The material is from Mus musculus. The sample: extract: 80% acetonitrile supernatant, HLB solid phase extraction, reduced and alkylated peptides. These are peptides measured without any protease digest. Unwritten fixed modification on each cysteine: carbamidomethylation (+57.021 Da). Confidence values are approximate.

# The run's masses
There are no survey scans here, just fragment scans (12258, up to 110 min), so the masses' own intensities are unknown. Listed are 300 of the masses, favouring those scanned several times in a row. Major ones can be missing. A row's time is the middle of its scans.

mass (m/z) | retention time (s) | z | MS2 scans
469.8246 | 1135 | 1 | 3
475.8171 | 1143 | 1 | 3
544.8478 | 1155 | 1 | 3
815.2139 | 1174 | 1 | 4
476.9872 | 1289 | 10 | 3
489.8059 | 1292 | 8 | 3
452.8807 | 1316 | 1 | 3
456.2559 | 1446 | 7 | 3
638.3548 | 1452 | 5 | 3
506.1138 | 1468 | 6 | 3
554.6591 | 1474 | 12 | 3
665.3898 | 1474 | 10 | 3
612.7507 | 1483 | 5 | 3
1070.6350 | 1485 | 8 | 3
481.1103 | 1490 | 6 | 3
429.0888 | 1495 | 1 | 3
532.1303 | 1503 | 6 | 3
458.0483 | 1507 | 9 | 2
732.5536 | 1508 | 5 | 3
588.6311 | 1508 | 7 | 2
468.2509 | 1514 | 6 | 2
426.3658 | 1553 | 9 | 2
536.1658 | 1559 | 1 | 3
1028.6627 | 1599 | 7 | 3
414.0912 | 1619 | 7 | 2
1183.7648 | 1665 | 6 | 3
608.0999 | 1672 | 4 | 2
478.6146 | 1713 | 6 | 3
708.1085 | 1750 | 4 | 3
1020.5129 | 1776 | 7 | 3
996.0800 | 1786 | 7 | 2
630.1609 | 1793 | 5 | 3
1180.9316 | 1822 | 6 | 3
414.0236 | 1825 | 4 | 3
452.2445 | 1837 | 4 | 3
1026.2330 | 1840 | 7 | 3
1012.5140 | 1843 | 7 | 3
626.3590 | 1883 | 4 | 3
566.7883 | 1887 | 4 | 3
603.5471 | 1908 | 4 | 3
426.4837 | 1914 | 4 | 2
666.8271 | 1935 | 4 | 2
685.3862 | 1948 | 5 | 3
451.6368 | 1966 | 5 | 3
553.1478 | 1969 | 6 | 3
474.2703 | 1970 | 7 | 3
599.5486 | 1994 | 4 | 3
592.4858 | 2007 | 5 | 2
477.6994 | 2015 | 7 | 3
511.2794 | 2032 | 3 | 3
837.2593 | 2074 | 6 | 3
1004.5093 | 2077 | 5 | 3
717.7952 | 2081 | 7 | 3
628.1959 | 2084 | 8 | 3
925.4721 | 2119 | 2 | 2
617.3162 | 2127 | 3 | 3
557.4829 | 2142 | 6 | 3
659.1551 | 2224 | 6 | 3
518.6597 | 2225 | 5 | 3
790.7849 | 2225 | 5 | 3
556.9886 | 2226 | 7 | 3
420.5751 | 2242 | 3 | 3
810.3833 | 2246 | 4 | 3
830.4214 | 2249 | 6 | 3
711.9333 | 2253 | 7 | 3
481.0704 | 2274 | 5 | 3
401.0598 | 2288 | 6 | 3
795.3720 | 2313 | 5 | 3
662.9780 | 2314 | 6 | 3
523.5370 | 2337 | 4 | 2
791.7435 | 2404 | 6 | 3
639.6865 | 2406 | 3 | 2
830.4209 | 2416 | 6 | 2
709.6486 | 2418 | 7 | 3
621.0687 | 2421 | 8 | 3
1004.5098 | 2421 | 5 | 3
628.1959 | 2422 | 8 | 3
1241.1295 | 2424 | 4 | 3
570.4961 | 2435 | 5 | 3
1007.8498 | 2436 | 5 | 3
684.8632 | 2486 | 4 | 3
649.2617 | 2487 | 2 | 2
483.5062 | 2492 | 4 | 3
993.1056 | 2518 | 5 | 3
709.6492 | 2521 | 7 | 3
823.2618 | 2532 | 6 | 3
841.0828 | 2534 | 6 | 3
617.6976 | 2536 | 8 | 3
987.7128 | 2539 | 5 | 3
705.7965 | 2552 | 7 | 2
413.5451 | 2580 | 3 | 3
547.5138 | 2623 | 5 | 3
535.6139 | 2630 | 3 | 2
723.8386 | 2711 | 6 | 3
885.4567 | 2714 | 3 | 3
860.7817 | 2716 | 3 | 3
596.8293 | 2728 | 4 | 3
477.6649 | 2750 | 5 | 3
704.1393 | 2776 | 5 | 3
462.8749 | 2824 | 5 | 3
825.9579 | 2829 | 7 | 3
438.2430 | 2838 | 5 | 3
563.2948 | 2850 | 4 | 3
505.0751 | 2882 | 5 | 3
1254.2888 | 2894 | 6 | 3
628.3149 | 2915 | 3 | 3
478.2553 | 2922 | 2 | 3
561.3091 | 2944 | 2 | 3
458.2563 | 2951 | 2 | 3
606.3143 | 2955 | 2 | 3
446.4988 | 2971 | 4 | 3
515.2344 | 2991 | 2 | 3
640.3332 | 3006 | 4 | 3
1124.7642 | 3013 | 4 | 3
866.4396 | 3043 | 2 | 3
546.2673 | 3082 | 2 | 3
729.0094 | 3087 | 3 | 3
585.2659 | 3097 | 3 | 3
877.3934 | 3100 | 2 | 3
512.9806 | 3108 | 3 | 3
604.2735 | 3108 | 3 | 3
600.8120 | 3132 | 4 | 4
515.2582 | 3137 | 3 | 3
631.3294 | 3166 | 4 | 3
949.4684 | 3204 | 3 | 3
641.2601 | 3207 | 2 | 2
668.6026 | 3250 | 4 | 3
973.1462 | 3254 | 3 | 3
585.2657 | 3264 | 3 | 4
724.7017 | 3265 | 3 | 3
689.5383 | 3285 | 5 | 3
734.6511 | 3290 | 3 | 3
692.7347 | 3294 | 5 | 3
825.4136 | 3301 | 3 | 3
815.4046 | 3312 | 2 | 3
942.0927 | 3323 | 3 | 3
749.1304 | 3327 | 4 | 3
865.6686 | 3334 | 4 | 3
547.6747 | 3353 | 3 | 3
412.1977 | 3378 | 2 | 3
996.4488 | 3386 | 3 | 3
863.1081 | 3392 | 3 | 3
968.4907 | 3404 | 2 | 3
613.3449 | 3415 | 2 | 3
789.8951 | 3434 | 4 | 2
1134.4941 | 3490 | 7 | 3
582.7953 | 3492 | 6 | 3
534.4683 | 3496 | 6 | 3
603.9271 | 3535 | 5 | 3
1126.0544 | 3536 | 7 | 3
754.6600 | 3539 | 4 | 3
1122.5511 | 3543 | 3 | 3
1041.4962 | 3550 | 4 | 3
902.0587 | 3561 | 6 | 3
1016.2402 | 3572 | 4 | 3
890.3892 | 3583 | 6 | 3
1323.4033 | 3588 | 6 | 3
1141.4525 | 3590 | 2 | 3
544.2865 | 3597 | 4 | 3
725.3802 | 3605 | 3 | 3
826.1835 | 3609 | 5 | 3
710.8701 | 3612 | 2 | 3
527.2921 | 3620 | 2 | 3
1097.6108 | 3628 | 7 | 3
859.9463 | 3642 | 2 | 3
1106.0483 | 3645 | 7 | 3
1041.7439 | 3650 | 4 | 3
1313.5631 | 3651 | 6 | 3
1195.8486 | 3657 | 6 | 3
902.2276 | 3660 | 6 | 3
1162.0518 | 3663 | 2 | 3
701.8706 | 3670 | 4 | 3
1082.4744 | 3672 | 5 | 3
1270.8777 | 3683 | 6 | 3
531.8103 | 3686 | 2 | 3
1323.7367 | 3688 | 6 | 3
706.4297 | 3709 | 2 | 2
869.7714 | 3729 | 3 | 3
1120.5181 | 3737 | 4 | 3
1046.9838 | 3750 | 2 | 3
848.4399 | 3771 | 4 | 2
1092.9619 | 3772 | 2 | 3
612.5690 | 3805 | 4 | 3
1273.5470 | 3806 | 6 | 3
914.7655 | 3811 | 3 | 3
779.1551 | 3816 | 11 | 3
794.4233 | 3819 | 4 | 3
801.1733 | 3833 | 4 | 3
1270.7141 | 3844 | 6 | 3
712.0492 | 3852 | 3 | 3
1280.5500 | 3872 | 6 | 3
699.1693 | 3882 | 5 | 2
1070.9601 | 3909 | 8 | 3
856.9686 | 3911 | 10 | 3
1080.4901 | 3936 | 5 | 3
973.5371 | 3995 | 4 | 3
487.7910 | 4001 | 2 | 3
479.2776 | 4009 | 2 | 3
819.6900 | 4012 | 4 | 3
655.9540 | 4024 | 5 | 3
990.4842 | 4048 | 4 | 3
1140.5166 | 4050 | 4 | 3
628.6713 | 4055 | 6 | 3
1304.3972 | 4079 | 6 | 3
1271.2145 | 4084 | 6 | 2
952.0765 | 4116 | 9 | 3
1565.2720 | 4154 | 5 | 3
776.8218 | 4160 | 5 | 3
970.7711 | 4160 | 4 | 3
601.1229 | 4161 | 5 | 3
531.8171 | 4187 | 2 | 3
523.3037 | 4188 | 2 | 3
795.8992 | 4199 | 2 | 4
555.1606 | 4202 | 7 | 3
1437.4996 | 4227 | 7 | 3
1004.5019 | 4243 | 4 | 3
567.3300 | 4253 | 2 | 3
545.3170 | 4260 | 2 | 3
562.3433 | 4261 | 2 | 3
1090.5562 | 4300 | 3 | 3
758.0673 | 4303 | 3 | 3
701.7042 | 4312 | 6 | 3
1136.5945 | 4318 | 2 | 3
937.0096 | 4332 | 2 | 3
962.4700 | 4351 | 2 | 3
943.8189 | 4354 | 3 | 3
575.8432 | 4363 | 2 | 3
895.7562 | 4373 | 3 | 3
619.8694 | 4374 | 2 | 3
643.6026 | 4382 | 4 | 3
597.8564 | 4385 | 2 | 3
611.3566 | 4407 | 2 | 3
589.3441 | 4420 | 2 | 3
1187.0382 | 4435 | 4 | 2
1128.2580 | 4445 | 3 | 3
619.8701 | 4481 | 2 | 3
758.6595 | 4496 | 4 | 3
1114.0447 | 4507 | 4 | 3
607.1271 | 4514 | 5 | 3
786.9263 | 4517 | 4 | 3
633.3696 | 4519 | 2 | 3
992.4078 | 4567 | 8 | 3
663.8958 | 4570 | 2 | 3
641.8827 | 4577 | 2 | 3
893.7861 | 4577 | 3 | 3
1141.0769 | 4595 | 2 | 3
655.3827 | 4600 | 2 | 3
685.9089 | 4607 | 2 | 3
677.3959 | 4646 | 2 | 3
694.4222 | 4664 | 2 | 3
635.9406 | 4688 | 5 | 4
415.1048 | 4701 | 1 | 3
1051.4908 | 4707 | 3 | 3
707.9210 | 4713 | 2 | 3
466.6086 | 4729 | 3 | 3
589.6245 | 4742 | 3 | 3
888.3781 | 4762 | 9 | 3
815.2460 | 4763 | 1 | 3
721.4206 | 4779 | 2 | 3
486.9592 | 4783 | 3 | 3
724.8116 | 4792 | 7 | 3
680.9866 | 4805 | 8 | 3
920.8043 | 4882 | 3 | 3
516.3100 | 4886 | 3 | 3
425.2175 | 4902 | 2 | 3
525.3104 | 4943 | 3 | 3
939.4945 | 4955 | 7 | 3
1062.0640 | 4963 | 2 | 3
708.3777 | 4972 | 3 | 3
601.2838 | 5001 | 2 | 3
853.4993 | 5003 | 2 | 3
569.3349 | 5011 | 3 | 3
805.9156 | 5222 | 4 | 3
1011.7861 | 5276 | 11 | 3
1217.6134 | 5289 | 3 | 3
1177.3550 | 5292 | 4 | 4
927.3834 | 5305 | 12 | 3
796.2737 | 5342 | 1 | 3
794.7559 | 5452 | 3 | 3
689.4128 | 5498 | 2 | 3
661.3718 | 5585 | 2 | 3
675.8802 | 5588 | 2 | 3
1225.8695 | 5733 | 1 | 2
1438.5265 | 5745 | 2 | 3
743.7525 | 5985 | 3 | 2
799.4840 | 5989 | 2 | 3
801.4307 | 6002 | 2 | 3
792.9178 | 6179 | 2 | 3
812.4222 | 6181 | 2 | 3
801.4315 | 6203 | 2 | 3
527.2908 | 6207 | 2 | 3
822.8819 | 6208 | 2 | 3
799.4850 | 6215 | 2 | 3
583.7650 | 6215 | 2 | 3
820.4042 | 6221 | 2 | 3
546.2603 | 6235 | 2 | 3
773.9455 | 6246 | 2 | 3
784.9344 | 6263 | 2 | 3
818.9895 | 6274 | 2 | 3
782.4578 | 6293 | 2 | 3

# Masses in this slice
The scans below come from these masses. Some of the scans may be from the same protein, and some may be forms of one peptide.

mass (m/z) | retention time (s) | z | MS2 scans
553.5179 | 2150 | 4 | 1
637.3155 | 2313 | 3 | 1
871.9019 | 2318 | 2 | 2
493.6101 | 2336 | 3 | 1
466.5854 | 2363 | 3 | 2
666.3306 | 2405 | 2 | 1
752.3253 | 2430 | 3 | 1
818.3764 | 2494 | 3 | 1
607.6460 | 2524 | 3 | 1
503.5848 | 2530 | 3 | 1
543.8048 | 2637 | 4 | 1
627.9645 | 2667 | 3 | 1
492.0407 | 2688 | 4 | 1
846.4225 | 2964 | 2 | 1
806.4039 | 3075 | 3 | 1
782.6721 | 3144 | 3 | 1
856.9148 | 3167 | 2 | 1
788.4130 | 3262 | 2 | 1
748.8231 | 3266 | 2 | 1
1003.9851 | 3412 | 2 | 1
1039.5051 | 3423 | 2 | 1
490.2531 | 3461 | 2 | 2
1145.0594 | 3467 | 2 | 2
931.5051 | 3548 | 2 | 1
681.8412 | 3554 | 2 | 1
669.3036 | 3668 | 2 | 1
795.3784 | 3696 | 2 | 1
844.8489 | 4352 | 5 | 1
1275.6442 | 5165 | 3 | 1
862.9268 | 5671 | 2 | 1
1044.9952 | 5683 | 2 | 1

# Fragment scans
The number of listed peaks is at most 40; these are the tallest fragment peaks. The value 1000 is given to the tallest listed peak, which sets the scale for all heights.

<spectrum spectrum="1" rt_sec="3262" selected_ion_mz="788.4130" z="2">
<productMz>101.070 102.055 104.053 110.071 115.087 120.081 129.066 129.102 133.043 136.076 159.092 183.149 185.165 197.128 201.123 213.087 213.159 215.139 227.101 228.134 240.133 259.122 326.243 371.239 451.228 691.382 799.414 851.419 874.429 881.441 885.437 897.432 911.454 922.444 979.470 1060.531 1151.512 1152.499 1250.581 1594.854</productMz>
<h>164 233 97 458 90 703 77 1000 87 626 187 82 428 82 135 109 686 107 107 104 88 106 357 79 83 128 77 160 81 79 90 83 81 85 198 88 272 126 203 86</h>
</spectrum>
Annotation:
imm. C(cam): 133.043
a2: 185.165
b2: 213.159
b3: 326.243
y6: 691.382
y7: 851.419
b9: 885.437
y8: 922.444
y9: 979.470
y11: 1151.512
y12: 1250.581
Assignment: LVIVGDGACGKTCLL, 99%

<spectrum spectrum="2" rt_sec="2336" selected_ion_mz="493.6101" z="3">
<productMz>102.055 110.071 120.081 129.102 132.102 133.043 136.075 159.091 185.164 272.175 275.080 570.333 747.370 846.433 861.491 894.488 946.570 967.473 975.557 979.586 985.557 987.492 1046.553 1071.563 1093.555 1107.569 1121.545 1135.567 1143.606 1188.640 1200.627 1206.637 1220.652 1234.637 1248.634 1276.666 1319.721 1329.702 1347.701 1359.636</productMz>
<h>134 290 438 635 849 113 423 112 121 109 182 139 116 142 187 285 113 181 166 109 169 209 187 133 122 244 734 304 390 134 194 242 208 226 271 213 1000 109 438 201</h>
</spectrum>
Annotation:
y1: 132.102
imm. C(cam): 133.043
imm. Y: 136.075
a2: 185.164
int(CGG): 275.080
b5: 570.333
b7: 861.491
a11: 1220.652
b11: 1248.634
a12: 1319.721
b12-18: 1329.702
b12: 1347.701
Assignment: VLRSNKYICGGVL, 90%

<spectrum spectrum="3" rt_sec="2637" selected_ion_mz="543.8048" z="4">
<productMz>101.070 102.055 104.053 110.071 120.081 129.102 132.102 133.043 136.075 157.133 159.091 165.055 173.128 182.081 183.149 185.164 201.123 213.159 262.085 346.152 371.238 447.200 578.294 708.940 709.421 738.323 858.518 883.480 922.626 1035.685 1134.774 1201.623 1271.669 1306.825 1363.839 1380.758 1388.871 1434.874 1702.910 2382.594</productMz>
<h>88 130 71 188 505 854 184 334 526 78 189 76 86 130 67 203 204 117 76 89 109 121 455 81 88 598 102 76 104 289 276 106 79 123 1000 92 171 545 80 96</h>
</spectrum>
Annotation:
y1: 132.102
imm. C(cam): 133.043
int(LV-28): 185.164
int(LV): 213.159
int(TC): 262.085
int(CGK): 346.152
int(CGKT): 447.200
y5: 578.294
b14-18^2: 708.940
b14-17^2: 709.421
y6: 738.323
b8: 922.626
b9: 1035.685
b10: 1134.774
b12: 1306.825
b13: 1363.839
b14: 1434.874
Assignment: [Acetyl]-AAIRKKLVIVGDGACGKTCL, 90%

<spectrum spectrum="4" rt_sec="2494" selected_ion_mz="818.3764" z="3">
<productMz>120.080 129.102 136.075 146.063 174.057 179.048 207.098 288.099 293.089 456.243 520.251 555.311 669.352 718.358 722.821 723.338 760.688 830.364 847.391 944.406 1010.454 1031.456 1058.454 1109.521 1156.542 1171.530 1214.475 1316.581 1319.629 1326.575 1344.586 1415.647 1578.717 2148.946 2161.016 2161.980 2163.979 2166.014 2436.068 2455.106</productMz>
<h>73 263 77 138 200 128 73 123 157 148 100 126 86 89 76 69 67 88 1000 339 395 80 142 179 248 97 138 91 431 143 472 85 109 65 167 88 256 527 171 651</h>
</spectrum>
Annotation:
imm. Y: 136.075
a1: 146.063
b1: 174.057
y1: 179.048
b2: 288.099
y2: 293.089
int(PTEK): 456.243
y4: 520.251
int(PTEKV): 555.311
int(PTEKVN): 669.352
y19^3: 760.688
y7-17: 830.364
y7: 847.391
y8: 1010.454
y9: 1109.521
b10-17: 1214.475
b11-18: 1326.575
b11: 1344.586
b18: 2161.016
y18: 2166.014
Assignment: [Acetyl]-MNPNCARCGKIVYPTEKVNC, 90%

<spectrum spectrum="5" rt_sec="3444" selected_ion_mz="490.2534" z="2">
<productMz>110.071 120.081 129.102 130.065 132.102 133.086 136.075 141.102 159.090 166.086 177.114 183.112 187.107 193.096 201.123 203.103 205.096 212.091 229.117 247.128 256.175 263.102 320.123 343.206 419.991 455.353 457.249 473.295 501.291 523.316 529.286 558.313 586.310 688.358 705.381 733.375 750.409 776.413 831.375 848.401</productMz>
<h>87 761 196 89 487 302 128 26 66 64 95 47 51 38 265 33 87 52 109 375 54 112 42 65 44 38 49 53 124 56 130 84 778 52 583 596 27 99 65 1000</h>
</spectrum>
Annotation:
imm. F: 120.081
y1: 132.102
imm. W: 159.090
int(VS): 187.107
int(GF): 205.096
y2-18: 229.117
y2: 247.128
b2: 256.175
int(FD): 263.102
int(GFD): 320.123
b3: 343.206
a4: 501.291
b4: 529.286
a5: 558.313
b5: 586.310
a6: 705.381
b6: 733.375
b7-17: 831.375
b7: 848.401
Assignment: RVSWGFDL, 95%

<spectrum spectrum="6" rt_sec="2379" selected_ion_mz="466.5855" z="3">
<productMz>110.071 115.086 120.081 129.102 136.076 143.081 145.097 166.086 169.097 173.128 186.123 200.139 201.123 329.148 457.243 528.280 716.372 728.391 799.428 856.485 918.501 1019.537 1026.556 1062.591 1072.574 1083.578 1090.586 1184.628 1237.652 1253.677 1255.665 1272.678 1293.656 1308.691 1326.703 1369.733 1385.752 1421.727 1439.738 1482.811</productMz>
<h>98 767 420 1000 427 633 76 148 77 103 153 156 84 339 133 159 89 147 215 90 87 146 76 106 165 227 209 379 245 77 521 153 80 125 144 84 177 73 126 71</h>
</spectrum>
Annotation:
a2: 115.086
imm. F: 120.081
imm. Y: 136.076
b2: 143.081
y1: 166.086
a3: 186.123
int(AK): 200.139
y2: 329.148
y3: 457.243
y4: 528.280
y8: 1026.556
y9: 1083.578
y10: 1184.628
y11-18: 1237.652
y11: 1255.665
y12-18: 1308.691
y12: 1326.703
Assignment: AAATGKQELAKYF, 99%

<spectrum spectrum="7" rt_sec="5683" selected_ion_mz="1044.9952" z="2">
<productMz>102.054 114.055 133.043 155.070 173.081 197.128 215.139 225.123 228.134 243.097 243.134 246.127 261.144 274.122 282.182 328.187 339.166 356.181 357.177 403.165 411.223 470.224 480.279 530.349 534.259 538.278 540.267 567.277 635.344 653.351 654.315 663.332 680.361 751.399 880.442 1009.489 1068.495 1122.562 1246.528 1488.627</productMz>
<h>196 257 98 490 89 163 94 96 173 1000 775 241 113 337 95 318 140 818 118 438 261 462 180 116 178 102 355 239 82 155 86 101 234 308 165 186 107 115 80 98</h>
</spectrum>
Annotation:
imm. E: 102.054
b1: 114.055
imm. C(cam): 133.043
int(LN): 228.134
b2: 243.097
y2-18: 243.134
int(CL-28): 246.127
y2: 261.144
int(CL): 274.122
int(PLA): 282.182
a3: 328.187
int(ELN-18): 339.166
b3: 356.181
int(ELN): 357.177
int(CLE): 403.165
int(PLAE): 411.223
b4: 470.224
y4: 534.259
int(PLAEE): 540.267
b5: 567.277
int(PLAEEL): 653.351
b6-17: 663.332
b6: 680.361
b7: 751.399
b8: 880.442
b9: 1009.489
b10: 1122.562
Assignment: [Acetyl]-AELNPLAEELSCSVCLEL, 99%

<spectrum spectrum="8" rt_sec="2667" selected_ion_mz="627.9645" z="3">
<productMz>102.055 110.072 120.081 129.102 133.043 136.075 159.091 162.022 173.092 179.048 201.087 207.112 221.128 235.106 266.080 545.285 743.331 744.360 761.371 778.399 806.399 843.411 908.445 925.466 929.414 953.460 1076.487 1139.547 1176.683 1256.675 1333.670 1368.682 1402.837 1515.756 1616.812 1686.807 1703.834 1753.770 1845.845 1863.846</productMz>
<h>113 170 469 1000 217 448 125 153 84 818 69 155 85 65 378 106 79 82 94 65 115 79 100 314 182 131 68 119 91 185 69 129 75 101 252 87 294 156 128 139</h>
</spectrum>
Annotation:
b3-18^2: 120.081
imm. C(cam): 133.043
imm. W: 159.091
y1: 179.048
y2: 266.080
b5: 545.285
y6: 743.331
a7: 778.399
b7: 806.399
b14-18^2: 843.411
a8: 925.466
y7: 929.414
b8: 953.460
y8: 1076.487
b9: 1139.547
b11: 1368.682
b12: 1515.756
b13: 1616.812
b14-17: 1686.807
b14: 1703.834
y14: 1753.770
Assignment: KAGCKNFFWKTFTSC, 99%

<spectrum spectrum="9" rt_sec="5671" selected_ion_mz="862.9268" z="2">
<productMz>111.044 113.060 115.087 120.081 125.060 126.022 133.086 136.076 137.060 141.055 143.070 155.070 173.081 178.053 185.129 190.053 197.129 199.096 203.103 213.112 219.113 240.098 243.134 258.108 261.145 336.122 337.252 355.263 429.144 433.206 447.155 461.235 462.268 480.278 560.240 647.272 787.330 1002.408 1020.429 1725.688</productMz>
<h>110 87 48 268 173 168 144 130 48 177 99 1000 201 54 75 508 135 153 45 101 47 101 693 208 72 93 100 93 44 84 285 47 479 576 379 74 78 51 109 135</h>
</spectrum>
Annotation:
imm. F: 120.081
b1: 190.053
y2-18: 243.134
y2: 261.145
b3-18: 429.144
b3: 447.155
b4: 560.240
b5: 647.272
b7-18: 787.330
b9: 1020.429
Assignment: [Acetyl]-M[Oxidation]EQLSSANTLFALEL, 90%

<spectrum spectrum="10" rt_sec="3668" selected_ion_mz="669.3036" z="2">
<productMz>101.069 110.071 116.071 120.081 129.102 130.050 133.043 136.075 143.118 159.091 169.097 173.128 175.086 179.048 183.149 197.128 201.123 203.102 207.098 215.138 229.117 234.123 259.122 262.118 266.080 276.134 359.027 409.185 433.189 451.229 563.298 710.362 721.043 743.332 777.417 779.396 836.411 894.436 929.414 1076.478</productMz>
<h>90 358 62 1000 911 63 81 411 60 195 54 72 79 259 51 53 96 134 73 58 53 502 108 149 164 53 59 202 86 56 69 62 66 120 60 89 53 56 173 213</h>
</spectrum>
Compared with scan 8, this peptide measures about 544.28 Da lighter. Recurring here: that scan's y1, y2, y6, y7 and y8. Shifted by that mass: that scan's b7 to 262.118 (b2 here), b8 to 409.185 (b3 here).
Annotation:
imm. F: 120.081
imm. C(cam): 133.043
imm. W: 159.091
y1: 179.048
a2: 234.123
b2: 262.118
y2: 266.080
b3: 409.185
int(FWKT): 563.298
y6: 743.332
y7: 929.414
y8: 1076.478
Assignment: NFFWKTFTSC, 99%

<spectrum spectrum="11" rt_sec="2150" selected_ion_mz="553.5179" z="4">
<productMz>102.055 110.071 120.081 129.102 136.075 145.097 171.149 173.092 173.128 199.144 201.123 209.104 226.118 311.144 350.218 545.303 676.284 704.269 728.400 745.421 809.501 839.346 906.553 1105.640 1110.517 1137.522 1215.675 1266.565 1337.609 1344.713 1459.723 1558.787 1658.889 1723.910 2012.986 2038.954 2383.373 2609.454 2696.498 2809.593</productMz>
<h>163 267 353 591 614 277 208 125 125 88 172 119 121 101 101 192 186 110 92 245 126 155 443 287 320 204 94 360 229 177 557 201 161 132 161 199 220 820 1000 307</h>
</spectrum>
Annotation:
imm. E: 102.055
imm. H: 110.071
imm. Y: 136.075
a2: 145.097
b2: 173.092
b3-18: 226.118
y5: 545.303
y7-17: 728.400
y7: 745.421
y11: 1215.675
y12: 1344.713
y17: 2038.954
Assignment: TAAHCYYEENKVSLGKNNL, 90%

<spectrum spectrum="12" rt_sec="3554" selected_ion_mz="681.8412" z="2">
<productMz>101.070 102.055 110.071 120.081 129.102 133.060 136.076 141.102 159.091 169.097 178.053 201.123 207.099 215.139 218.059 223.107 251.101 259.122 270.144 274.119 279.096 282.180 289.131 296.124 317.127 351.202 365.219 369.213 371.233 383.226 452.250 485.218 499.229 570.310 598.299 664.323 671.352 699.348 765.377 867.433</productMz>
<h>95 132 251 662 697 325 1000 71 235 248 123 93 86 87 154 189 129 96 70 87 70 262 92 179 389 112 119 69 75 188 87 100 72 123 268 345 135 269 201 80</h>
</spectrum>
Annotation:
y1: 133.060
imm. Y: 136.076
int(PA-28): 141.102
int(PA): 169.097
int(LS): 201.123
int(IT): 215.139
b2: 218.059
int(SY-28): 223.107
int(SY): 251.101
int(TPA): 270.144
y2-17: 279.096
int(PAI): 282.180
a3: 289.131
y2: 296.124
b3: 317.127
int(PALS): 369.213
int(PAIT): 383.226
b5: 485.218
b6: 598.299
y6: 664.323
a7: 671.352
b7: 699.348
y7: 765.377
b9: 867.433
Assignment: CGVPAITPALSYN, 99%

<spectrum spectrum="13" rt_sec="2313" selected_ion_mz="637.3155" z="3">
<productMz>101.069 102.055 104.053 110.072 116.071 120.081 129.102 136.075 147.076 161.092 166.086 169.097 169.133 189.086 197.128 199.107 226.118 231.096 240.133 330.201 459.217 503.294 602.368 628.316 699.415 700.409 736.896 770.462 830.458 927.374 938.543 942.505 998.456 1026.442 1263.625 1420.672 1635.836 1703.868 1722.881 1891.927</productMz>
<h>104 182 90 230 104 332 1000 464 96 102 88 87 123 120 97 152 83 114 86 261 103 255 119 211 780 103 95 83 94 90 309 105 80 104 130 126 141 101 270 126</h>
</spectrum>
Annotation:
imm. M: 104.053
imm. Y: 136.075
b10^2: 459.217
b7: 628.316
y7: 830.458
Assignment: RGASQAGMTGYGM[Oxidation]PRQIL, 60%; or other, 40%

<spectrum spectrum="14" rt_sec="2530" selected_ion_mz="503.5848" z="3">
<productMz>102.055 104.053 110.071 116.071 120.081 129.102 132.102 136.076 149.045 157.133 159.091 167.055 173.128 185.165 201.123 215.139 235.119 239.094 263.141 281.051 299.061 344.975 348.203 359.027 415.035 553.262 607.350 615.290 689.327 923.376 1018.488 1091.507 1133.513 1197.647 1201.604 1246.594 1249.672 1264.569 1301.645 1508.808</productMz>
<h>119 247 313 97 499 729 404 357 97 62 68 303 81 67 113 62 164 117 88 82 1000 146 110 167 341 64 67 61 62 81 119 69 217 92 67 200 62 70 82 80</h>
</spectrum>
Annotation:
imm. E: 102.055
imm. M: 104.053
imm. H: 110.071
y1: 132.102
y2: 263.141
b3: 348.203
b11-17^2: 615.290
b6: 689.327
b9: 1018.488
b10: 1133.513
b11: 1246.594
Assignment: IPHPEDKSNDLML, 99%

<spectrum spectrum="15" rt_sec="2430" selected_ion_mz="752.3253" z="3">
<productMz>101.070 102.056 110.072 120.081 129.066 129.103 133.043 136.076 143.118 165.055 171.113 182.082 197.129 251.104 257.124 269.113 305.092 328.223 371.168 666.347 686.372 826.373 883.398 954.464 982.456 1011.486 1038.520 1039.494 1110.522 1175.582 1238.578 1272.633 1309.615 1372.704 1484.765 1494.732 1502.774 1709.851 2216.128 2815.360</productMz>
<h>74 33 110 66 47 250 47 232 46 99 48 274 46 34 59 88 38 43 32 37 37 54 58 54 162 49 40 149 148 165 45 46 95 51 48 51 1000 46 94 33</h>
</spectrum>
Annotation:
imm. H: 110.072
imm. C(cam): 133.043
imm. Y: 136.076
a2: 143.118
b2: 171.113
y1: 182.082
y2-18: 251.104
int(GAQ): 257.124
y2: 269.113
int(CGS): 305.092
b6: 666.347
b7: 826.373
b8: 883.398
a9: 954.464
b9: 982.456
a10: 1011.486
b10: 1039.494
b11: 1110.522
b12: 1238.578
b13: 1309.615
Assignment: AVINHMCGVGAQAGQSSTCGSY, 99%

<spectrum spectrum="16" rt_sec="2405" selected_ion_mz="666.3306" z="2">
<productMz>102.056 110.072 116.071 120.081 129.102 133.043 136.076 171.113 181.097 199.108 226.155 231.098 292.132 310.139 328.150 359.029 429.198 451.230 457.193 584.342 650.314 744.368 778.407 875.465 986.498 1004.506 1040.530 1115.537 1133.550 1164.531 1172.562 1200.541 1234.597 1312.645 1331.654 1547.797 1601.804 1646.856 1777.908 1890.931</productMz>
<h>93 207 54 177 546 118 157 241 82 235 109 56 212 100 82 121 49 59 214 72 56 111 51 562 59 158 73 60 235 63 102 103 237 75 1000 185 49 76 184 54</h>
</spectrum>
Annotation:
imm. E: 102.056
imm. C(cam): 133.043
a2: 171.113
b2-18: 181.097
b2: 199.108
int(PK): 226.155
int(TE): 231.098
y2: 292.132
b3-18: 310.139
b3: 328.150
a4: 429.198
b4: 457.193
int(PKLGST): 584.342
y6: 650.314
y7: 778.407
y8: 875.465
y9-18: 986.498
y9: 1004.506
b10: 1040.530
y10-18: 1115.537
y10: 1133.550
y11: 1234.597
prec: 1331.654
Assignment: PTEEPKLGSTCL, 99%

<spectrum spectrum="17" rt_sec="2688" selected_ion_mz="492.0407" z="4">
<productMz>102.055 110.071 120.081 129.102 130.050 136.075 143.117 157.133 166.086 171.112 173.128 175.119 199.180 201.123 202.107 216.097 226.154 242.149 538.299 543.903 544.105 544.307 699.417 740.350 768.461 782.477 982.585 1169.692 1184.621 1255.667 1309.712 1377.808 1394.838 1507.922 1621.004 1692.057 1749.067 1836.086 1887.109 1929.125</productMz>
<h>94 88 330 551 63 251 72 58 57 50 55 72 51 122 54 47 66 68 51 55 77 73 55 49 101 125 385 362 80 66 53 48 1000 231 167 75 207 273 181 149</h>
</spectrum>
Annotation:
a1: 102.055
b1: 130.050
int(GL-28): 143.117
int(GL): 171.112
y1: 175.119
int(SGA): 216.097
int(PK): 226.154
int(GAL): 242.149
y10: 1169.692
y12-17: 1377.808
y12: 1394.838
y13: 1507.922
y14: 1621.004
y15: 1692.057
y16: 1749.067
y17: 1836.086
Assignment: [Acetyl]-SSGALLPKPQMRGLLAKR, 90%

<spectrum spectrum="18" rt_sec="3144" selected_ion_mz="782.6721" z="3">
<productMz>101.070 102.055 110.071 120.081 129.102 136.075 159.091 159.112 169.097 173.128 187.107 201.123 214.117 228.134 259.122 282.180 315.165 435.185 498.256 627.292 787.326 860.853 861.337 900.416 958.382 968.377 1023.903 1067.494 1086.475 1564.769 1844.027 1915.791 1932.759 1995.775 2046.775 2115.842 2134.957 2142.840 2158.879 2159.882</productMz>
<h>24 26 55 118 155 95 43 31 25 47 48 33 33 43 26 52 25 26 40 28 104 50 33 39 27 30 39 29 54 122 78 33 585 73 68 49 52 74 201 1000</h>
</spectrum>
Annotation:
imm. E: 102.055
imm. H: 110.071
imm. W: 159.091
a2: 159.112
b2-18: 169.097
int(SI-28): 173.128
b2: 187.107
int(SI): 201.123
int(IN): 228.134
b3-18: 282.180
int(SIN): 315.165
y3: 498.256
y4: 627.292
y5: 787.326
y13^2: 860.853
y6: 900.416
y15-17^2: 958.382
y16^2: 1023.903
y7: 1086.475
y15: 1932.759
y16: 2046.775
y17-17: 2142.840
y17: 2159.882
Assignment: VSINPDSTCGNDWICEHRW, 99%

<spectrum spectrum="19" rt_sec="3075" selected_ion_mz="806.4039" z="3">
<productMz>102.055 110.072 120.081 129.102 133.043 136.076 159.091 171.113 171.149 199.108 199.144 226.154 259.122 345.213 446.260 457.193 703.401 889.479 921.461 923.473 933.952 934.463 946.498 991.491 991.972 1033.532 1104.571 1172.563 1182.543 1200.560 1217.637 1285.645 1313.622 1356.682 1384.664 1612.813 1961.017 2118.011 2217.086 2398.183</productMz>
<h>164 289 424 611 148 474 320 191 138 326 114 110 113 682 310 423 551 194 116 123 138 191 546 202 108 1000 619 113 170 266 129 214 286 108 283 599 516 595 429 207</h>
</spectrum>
Compared with scan 16, this peptide measures about 1085.54 Da heavier. Shared peaks include scan 16's b2 and b4. Shifted by that mass: scan 16's y8 to 1961.017 (y19 here).
Annotation:
imm. E: 102.055
y1-18: 129.102
imm. C(cam): 133.043
imm. W: 159.091
a2: 171.113
b2: 199.108
int(PK): 226.154
y3: 345.213
y4: 446.260
b4: 457.193
y7: 703.401
y8: 889.479
b9-18: 921.461
y18-18^2: 923.473
y9: 946.498
y10: 1033.532
y11: 1104.571
a11: 1172.563
b11-18: 1182.543
b11: 1200.560
a13: 1356.682
b13: 1384.664
y19: 1961.017
Assignment: PTEEPKLGSTCLASGWGSITPTK, 90%

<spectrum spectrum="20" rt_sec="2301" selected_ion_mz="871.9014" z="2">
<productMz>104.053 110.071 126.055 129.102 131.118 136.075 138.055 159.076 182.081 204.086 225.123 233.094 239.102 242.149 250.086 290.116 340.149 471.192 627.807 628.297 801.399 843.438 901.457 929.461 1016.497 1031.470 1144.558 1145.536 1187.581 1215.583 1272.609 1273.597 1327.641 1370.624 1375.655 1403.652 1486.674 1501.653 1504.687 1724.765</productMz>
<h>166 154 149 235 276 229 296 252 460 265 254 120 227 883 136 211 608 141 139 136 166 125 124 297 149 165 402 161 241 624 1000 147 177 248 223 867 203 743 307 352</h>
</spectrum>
Annotation:
imm. M: 104.053
imm. Y: 136.075
int(GT): 159.076
y1: 182.081
b2-17: 225.123
int(MT): 233.094
y2: 239.102
b2: 242.149
int(MGT): 290.116
y3: 340.149
y4: 471.192
b13-18^2: 627.807
b13-17^2: 628.297
b7: 801.399
b9: 929.461
b10: 1016.497
b11: 1144.558
b12: 1215.583
b13: 1272.609
y14: 1370.624
a14: 1375.655
b14: 1403.652
b15-18: 1486.674
y15: 1501.653
b15: 1504.687
Assignment: LQMGTNRGASQAGMTGY, 99%

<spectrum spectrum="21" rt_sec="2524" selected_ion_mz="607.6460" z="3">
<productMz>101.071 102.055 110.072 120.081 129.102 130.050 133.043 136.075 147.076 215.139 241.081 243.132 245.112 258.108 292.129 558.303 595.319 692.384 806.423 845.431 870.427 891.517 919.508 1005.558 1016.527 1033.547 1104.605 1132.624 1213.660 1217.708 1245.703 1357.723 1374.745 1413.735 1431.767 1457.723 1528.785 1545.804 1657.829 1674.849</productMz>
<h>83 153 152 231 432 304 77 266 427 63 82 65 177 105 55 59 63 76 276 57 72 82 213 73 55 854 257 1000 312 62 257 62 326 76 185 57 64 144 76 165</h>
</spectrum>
Annotation:
imm. Q: 101.071
imm. E: 102.055
imm. H: 110.072
b2-17^2: 120.081
y1-17: 130.050
y1: 147.076
int(LE-28): 215.139
int(LE): 243.132
y2-18: 258.108
b10-17^2: 558.303
b6: 692.384
b7: 806.423
a8: 891.517
b8: 919.508
a9: 1005.558
b9-17: 1016.527
b9: 1033.547
b10: 1132.624
a11: 1217.708
b11: 1245.703
b12-17: 1357.723
b12: 1374.745
b13: 1431.767
b14-17: 1528.785
b14: 1545.804
b15-17: 1657.829
b15: 1674.849
Assignment: VRLGEHNINVLEGNEQ, 99%

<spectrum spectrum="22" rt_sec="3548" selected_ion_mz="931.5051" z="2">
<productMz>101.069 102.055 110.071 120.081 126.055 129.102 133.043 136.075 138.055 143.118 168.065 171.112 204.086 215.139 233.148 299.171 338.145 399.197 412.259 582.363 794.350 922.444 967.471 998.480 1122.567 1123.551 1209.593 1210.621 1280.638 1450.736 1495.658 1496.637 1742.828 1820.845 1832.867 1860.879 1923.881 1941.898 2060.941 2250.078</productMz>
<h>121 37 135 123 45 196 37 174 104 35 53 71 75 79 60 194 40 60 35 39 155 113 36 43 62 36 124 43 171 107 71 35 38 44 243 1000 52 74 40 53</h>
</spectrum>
Annotation:
imm. E: 102.055
imm. Y: 136.075
a2: 143.118
b2: 171.112
y2-18: 215.139
y2: 233.148
b3: 299.171
b4: 412.259
b6: 582.363
y7: 794.350
y8: 922.444
y10: 1122.567
y11: 1209.593
y12: 1280.638
y14: 1450.736
Assignment: VAQLGLASSLKPDGEYTL, 90%

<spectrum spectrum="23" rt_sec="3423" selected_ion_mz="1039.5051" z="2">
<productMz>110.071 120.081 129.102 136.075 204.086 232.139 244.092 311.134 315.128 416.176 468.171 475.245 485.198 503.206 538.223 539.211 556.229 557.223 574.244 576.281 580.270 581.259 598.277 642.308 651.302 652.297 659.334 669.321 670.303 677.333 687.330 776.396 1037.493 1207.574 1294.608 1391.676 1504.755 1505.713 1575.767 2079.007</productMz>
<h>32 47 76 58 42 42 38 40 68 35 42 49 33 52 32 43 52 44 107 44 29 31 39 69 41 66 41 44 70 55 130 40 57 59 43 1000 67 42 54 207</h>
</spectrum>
Annotation:
y2: 232.139
int(NE): 244.092
int(NEA): 315.128
int(TNEA): 416.176
y4: 475.245
b5-18: 485.198
b5: 503.206
b6-18: 556.229
b6-17: 557.223
b6: 574.244
y5: 576.281
y6-18: 659.334
b7-18: 669.321
b7-17: 670.303
y6: 677.333
b7: 687.330
y7: 776.396
y9: 1037.493
y11: 1207.574
y12: 1294.608
y13: 1391.676
y14: 1504.755
y15: 1575.767
Assignment: ASTNEALPSGLTCVTTGWGR, 99%

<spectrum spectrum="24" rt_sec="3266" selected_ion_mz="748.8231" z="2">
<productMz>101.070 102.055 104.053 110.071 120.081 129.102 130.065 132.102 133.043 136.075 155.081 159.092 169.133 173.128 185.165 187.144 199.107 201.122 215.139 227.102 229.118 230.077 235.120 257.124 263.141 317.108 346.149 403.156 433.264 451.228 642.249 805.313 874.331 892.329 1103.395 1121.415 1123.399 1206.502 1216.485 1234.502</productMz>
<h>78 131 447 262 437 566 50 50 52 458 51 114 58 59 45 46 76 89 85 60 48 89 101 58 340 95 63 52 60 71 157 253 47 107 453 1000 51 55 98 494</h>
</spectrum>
Annotation:
imm. E: 102.055
imm. M: 104.053
imm. H: 110.071
y1: 132.102
imm. Y: 136.075
int(PE-28): 199.107
int(DL-28): 201.122
int(PE): 227.102
int(DL): 229.118
int(ND): 230.077
b2: 235.120
y2: 263.141
int(SND): 317.108
b3-18: 346.149
b6^2: 403.156
b5: 642.249
b6: 805.313
b7-18: 874.331
b9-18: 1103.395
b9: 1121.415
a10: 1206.502
b10-18: 1216.485
b10: 1234.502
Assignment: HPEYDYSNDLML, 99%

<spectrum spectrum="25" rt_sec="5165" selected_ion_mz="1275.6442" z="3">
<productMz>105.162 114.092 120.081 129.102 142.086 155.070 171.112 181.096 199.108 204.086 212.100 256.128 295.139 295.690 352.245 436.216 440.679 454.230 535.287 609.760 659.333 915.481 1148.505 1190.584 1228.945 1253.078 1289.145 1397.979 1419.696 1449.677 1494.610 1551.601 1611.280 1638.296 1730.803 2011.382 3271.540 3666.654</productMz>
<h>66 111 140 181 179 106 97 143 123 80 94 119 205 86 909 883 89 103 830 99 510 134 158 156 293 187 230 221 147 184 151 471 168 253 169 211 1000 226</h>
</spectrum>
Annotation: -
Assignment: unknown

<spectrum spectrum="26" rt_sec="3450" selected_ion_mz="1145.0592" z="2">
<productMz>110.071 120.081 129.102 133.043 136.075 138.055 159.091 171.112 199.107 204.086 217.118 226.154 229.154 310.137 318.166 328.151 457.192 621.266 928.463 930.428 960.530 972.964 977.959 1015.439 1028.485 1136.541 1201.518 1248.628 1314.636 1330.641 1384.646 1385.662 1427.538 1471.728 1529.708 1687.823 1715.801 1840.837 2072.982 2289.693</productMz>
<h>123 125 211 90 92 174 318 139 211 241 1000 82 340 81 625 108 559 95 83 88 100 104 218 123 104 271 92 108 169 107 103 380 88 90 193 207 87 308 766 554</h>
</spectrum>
Compared with scan 19, this peptide measures about 128.09 Da lighter. Recurring here: that scan's b2 and b4. Moved by the same mass: that scan's y4 to 318.166 (y3 here).
Annotation:
imm. C(cam): 133.043
imm. W: 159.091
a2: 171.112
b2: 199.107
y2: 217.118
int(PK): 226.154
b3-18: 310.137
y3: 318.166
b3: 328.151
b4: 457.192
y19-17^2: 972.964
b19-17^2: 977.959
b20-17^2: 1028.485
prec-17^2: 1136.541
b18-18: 1840.837
b20: 2072.982
Assignment: PTEEPKLGSTCLASGWGSITPT, 90%

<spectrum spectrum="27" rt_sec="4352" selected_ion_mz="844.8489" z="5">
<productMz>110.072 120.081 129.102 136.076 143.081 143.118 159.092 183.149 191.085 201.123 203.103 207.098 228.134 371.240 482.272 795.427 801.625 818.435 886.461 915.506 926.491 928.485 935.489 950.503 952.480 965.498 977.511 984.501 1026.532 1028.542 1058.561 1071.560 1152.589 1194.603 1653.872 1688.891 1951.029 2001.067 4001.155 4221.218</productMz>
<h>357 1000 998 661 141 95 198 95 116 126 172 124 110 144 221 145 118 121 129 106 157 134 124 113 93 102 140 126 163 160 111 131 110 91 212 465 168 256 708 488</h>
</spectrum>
Annotation: -
Assignment: no reliable match

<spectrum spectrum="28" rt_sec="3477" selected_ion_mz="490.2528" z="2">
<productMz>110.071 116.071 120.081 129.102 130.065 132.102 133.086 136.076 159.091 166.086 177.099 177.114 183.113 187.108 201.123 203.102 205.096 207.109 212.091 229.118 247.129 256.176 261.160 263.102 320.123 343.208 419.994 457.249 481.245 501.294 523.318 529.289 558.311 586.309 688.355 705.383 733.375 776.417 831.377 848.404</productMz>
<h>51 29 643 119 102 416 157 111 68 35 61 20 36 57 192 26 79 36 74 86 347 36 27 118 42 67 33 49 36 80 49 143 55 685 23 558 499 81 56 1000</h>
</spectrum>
The same precursor as scan 5. Shared peaks include scan 5's b2, b3, b4, b5, b6, b7, y1 and y2.
Annotation:
imm. F: 120.081
y1: 132.102
imm. W: 159.091
int(VS): 187.108
int(GF): 205.096
y2-18: 229.118
y2: 247.129
b2: 256.176
int(FD): 263.102
int(GFD): 320.123
b3: 343.208
prec-18^2: 481.245
a4: 501.294
b4: 529.289
a5: 558.311
b5: 586.309
a6: 705.383
b6: 733.375
b7-17: 831.377
b7: 848.404
Assignment: RVSWGFDL, 95%

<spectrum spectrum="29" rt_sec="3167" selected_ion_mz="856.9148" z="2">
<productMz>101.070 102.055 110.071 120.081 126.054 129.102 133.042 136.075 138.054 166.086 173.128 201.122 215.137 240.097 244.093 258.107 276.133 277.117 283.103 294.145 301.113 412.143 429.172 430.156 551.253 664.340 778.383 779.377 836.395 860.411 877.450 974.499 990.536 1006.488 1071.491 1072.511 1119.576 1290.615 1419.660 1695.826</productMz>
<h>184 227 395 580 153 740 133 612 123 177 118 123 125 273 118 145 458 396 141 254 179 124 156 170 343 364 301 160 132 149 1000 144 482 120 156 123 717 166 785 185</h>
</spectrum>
Annotation:
imm. Q: 101.070
imm. E: 102.055
imm. H: 110.071
imm. F: 120.081
y1: 166.086
int(EQ-18): 240.097
int(NE): 244.093
int(EQ): 258.107
y2-18: 276.133
y2-17: 277.117
int(EGN-18): 283.103
y2: 294.145
int(EGN): 301.113
int(GNEQ): 429.172
int(EGNE): 430.156
b5: 551.253
b6: 664.340
b7: 778.383
b8: 877.450
b9: 990.536
b10: 1119.576
Assignment: LGEHNINVLEGNEQF, 99%

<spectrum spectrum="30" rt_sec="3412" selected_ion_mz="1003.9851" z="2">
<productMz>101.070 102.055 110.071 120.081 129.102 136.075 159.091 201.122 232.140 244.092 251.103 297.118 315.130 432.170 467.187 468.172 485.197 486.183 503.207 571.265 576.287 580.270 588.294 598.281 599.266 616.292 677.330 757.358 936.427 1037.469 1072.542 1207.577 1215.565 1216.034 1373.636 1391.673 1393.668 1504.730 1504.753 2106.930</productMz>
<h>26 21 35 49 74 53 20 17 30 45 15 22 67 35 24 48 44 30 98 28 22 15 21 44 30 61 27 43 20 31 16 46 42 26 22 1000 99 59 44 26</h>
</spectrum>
Against scan 23, this peptide measures about 71.04 Da lighter. The peaks in common include scan 23's y2, y5, y6, y11, y13 and y14. Shifted by that mass: that scan's b5 to 432.170 (b4 here), b6 to 503.207 (b5 here), b7 to 616.292 (b6 here).
Annotation:
imm. E: 102.055
imm. W: 159.091
int(VT): 201.122
y2: 232.140
int(NE): 244.092
int(NEA-18): 297.118
int(NEA): 315.130
b4: 432.170
b5-18: 485.197
b5-17: 486.183
b5: 503.207
y5: 576.287
a6: 588.294
b6-18: 598.281
b6-17: 599.266
b6: 616.292
y6: 677.330
y8: 936.427
y9: 1037.469
y11: 1207.577
y13-18: 1373.636
y13: 1391.673
y14: 1504.753
Assignment: STNEALPSGLTCVTTGWGR, 99%

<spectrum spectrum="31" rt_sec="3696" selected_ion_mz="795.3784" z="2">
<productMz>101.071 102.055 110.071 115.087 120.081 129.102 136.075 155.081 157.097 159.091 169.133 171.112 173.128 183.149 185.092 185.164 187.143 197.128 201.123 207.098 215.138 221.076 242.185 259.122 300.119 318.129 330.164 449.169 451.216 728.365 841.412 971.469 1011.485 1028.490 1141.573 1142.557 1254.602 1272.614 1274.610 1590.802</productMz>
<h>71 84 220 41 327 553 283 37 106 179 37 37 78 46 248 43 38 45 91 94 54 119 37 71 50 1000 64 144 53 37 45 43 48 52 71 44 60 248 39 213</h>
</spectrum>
Annotation:
imm. E: 102.055
int(PS-28): 157.097
imm. W: 159.091
int(GL): 171.112
int(PS): 185.092
y2: 221.076
b2: 242.185
y3-18: 300.119
y3: 318.129
y4: 449.169
b6: 728.365
b8: 971.469
b9: 1028.490
b10: 1141.573
b11-18: 1254.602
b11: 1272.614
Assignment: LKNWGEGWGLMPSD, 99%

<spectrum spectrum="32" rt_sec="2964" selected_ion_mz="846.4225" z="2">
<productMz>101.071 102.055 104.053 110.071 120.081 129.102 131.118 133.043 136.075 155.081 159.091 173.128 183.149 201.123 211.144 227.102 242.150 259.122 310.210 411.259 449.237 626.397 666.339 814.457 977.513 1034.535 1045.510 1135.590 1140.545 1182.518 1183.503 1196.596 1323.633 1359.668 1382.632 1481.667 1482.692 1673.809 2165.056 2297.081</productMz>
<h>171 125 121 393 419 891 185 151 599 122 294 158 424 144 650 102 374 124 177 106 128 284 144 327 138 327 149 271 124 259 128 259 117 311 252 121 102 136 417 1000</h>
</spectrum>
Annotation:
imm. Q: 101.071
imm. C(cam): 133.043
imm. Y: 136.075
imm. W: 159.091
a2: 183.149
b2: 211.144
b3: 310.210
b4: 411.259
y9: 1182.518
b11: 1359.668
y11: 1382.632
y12: 1481.667
Assignment: PLVTVNQCRQYWGA, 90%

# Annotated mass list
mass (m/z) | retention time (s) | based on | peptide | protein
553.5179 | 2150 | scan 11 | TAAHCYYEENKVSLGKNNL | Klk1b9
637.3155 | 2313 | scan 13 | RGASQAGMTGYGM[Oxidation]PRQIL (uncertain) | Tagln2, if the peptide is right
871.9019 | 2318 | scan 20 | LQMGTNRGASQAGMTGY | Tagln2
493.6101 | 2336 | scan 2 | VLRSNKYICGGVL | Klk1b27
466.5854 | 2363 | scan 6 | AAATGKQELAKYF | Sst
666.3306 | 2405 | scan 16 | PTEEPKLGSTCL | Klk1b9 (or a close relative)
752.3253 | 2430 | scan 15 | AVINHMCGVGAQAGQSSTCGSY | Amy1
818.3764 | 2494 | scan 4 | [Acetyl]-MNPNCARCGKIVYPTEKVNC | Lasp1
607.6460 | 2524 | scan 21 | VRLGEHNINVLEGNEQ | Try4 (or a close relative)
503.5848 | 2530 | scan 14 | IPHPEDKSNDLML | Klk1b27
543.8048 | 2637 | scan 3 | [Acetyl]-AAIRKKLVIVGDGACGKTCL | Rhoa (or a close relative)
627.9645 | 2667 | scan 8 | KAGCKNFFWKTFTSC | Sst
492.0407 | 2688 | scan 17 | [Acetyl]-SSGALLPKPQMRGLLAKR | Cox6c
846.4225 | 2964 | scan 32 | PLVTVNQCRQYWGA | Ctrl
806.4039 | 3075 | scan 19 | PTEEPKLGSTCLASGWGSITPTK | Klk1b27 (or a close relative)
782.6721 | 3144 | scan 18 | VSINPDSTCGNDWICEHRW | Amy1
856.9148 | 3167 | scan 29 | LGEHNINVLEGNEQF | Try4 (or a close relative)
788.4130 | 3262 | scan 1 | LVIVGDGACGKTCLL | Rhoa (or a close relative)
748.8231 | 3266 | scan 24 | HPEYDYSNDLML | Klk1b9
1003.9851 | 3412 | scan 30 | STNEALPSGLTCVTTGWGR | Ctrl
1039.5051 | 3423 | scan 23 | ASTNEALPSGLTCVTTGWGR | Ctrl
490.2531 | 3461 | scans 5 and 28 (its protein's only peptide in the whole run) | RVSWGFDL | Pon2 (rests on one peptide)
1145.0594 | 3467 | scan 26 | PTEEPKLGSTCLASGWGSITPT | Klk1b27 (or a close relative)
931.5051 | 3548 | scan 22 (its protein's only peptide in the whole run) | VAQLGLASSLKPDGEYTL | Postn (rests on one peptide)
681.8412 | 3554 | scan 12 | CGVPAITPALSYN | Ctrl
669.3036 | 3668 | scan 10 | NFFWKTFTSC | Sst
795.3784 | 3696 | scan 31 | LKNWGEGWGLMPSD | Amy1
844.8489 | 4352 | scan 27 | unknown | -
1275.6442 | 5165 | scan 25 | unknown | -
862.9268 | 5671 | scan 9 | [Acetyl]-M[Oxidation]EQLSSANTLFALEL | Serpinb1a
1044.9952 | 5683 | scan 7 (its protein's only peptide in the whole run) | [Acetyl]-AELNPLAEELSCSVCLEL | Trim25 (rests on one peptide)

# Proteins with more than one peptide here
- Scans 1 and 3: 2 peptides of Transforming protein RhoA (Rhoa, Q9QUI0). These scans cover residues 2-22 of its 193 residues. Each could also come from a close relative.
- Scans 2, 14, 19 and 26: 4 peptides of Kallikrein 1-related peptidase b27 (Klk1b27, Q9JM71). These scans cover residues 42-54, 113-125 and 144-166 of its 263 residues. 2 of the peptides could also come from a close relative.
- Scans 6, 8 and 10: 3 peptides of Somatostatin (Sst, P60041). These scans cover residues 40-52 and 102-116 of its 116 residues.
- Scans 11, 16 and 24: 3 peptides of Kallikrein 1-related peptidase b9 (Klk1b9, P15949). These scans cover residues 62-80, 112-123 and 142-153 of its 261 residues. 1 of the peptides could also come from a close relative.
- Scans 12, 23, 30 and 32: 4 peptides of Chymopasin (Ctrl, Q9ER05). These scans cover residues 19-31, 143-162 and 180-193 of its 264 residues.
- Scans 15, 18 and 31: 3 peptides of Alpha-amylase 1 (Amy1, P00687). These scans cover residues 112-133, 292-305 and 385-403 of its 511 residues.
- Scans 21 and 29: 2 peptides of Trypsin-4 (Try4, Q9R0T7). These scans cover residues 71-87 of its 246 residues. Each could also come from a close relative.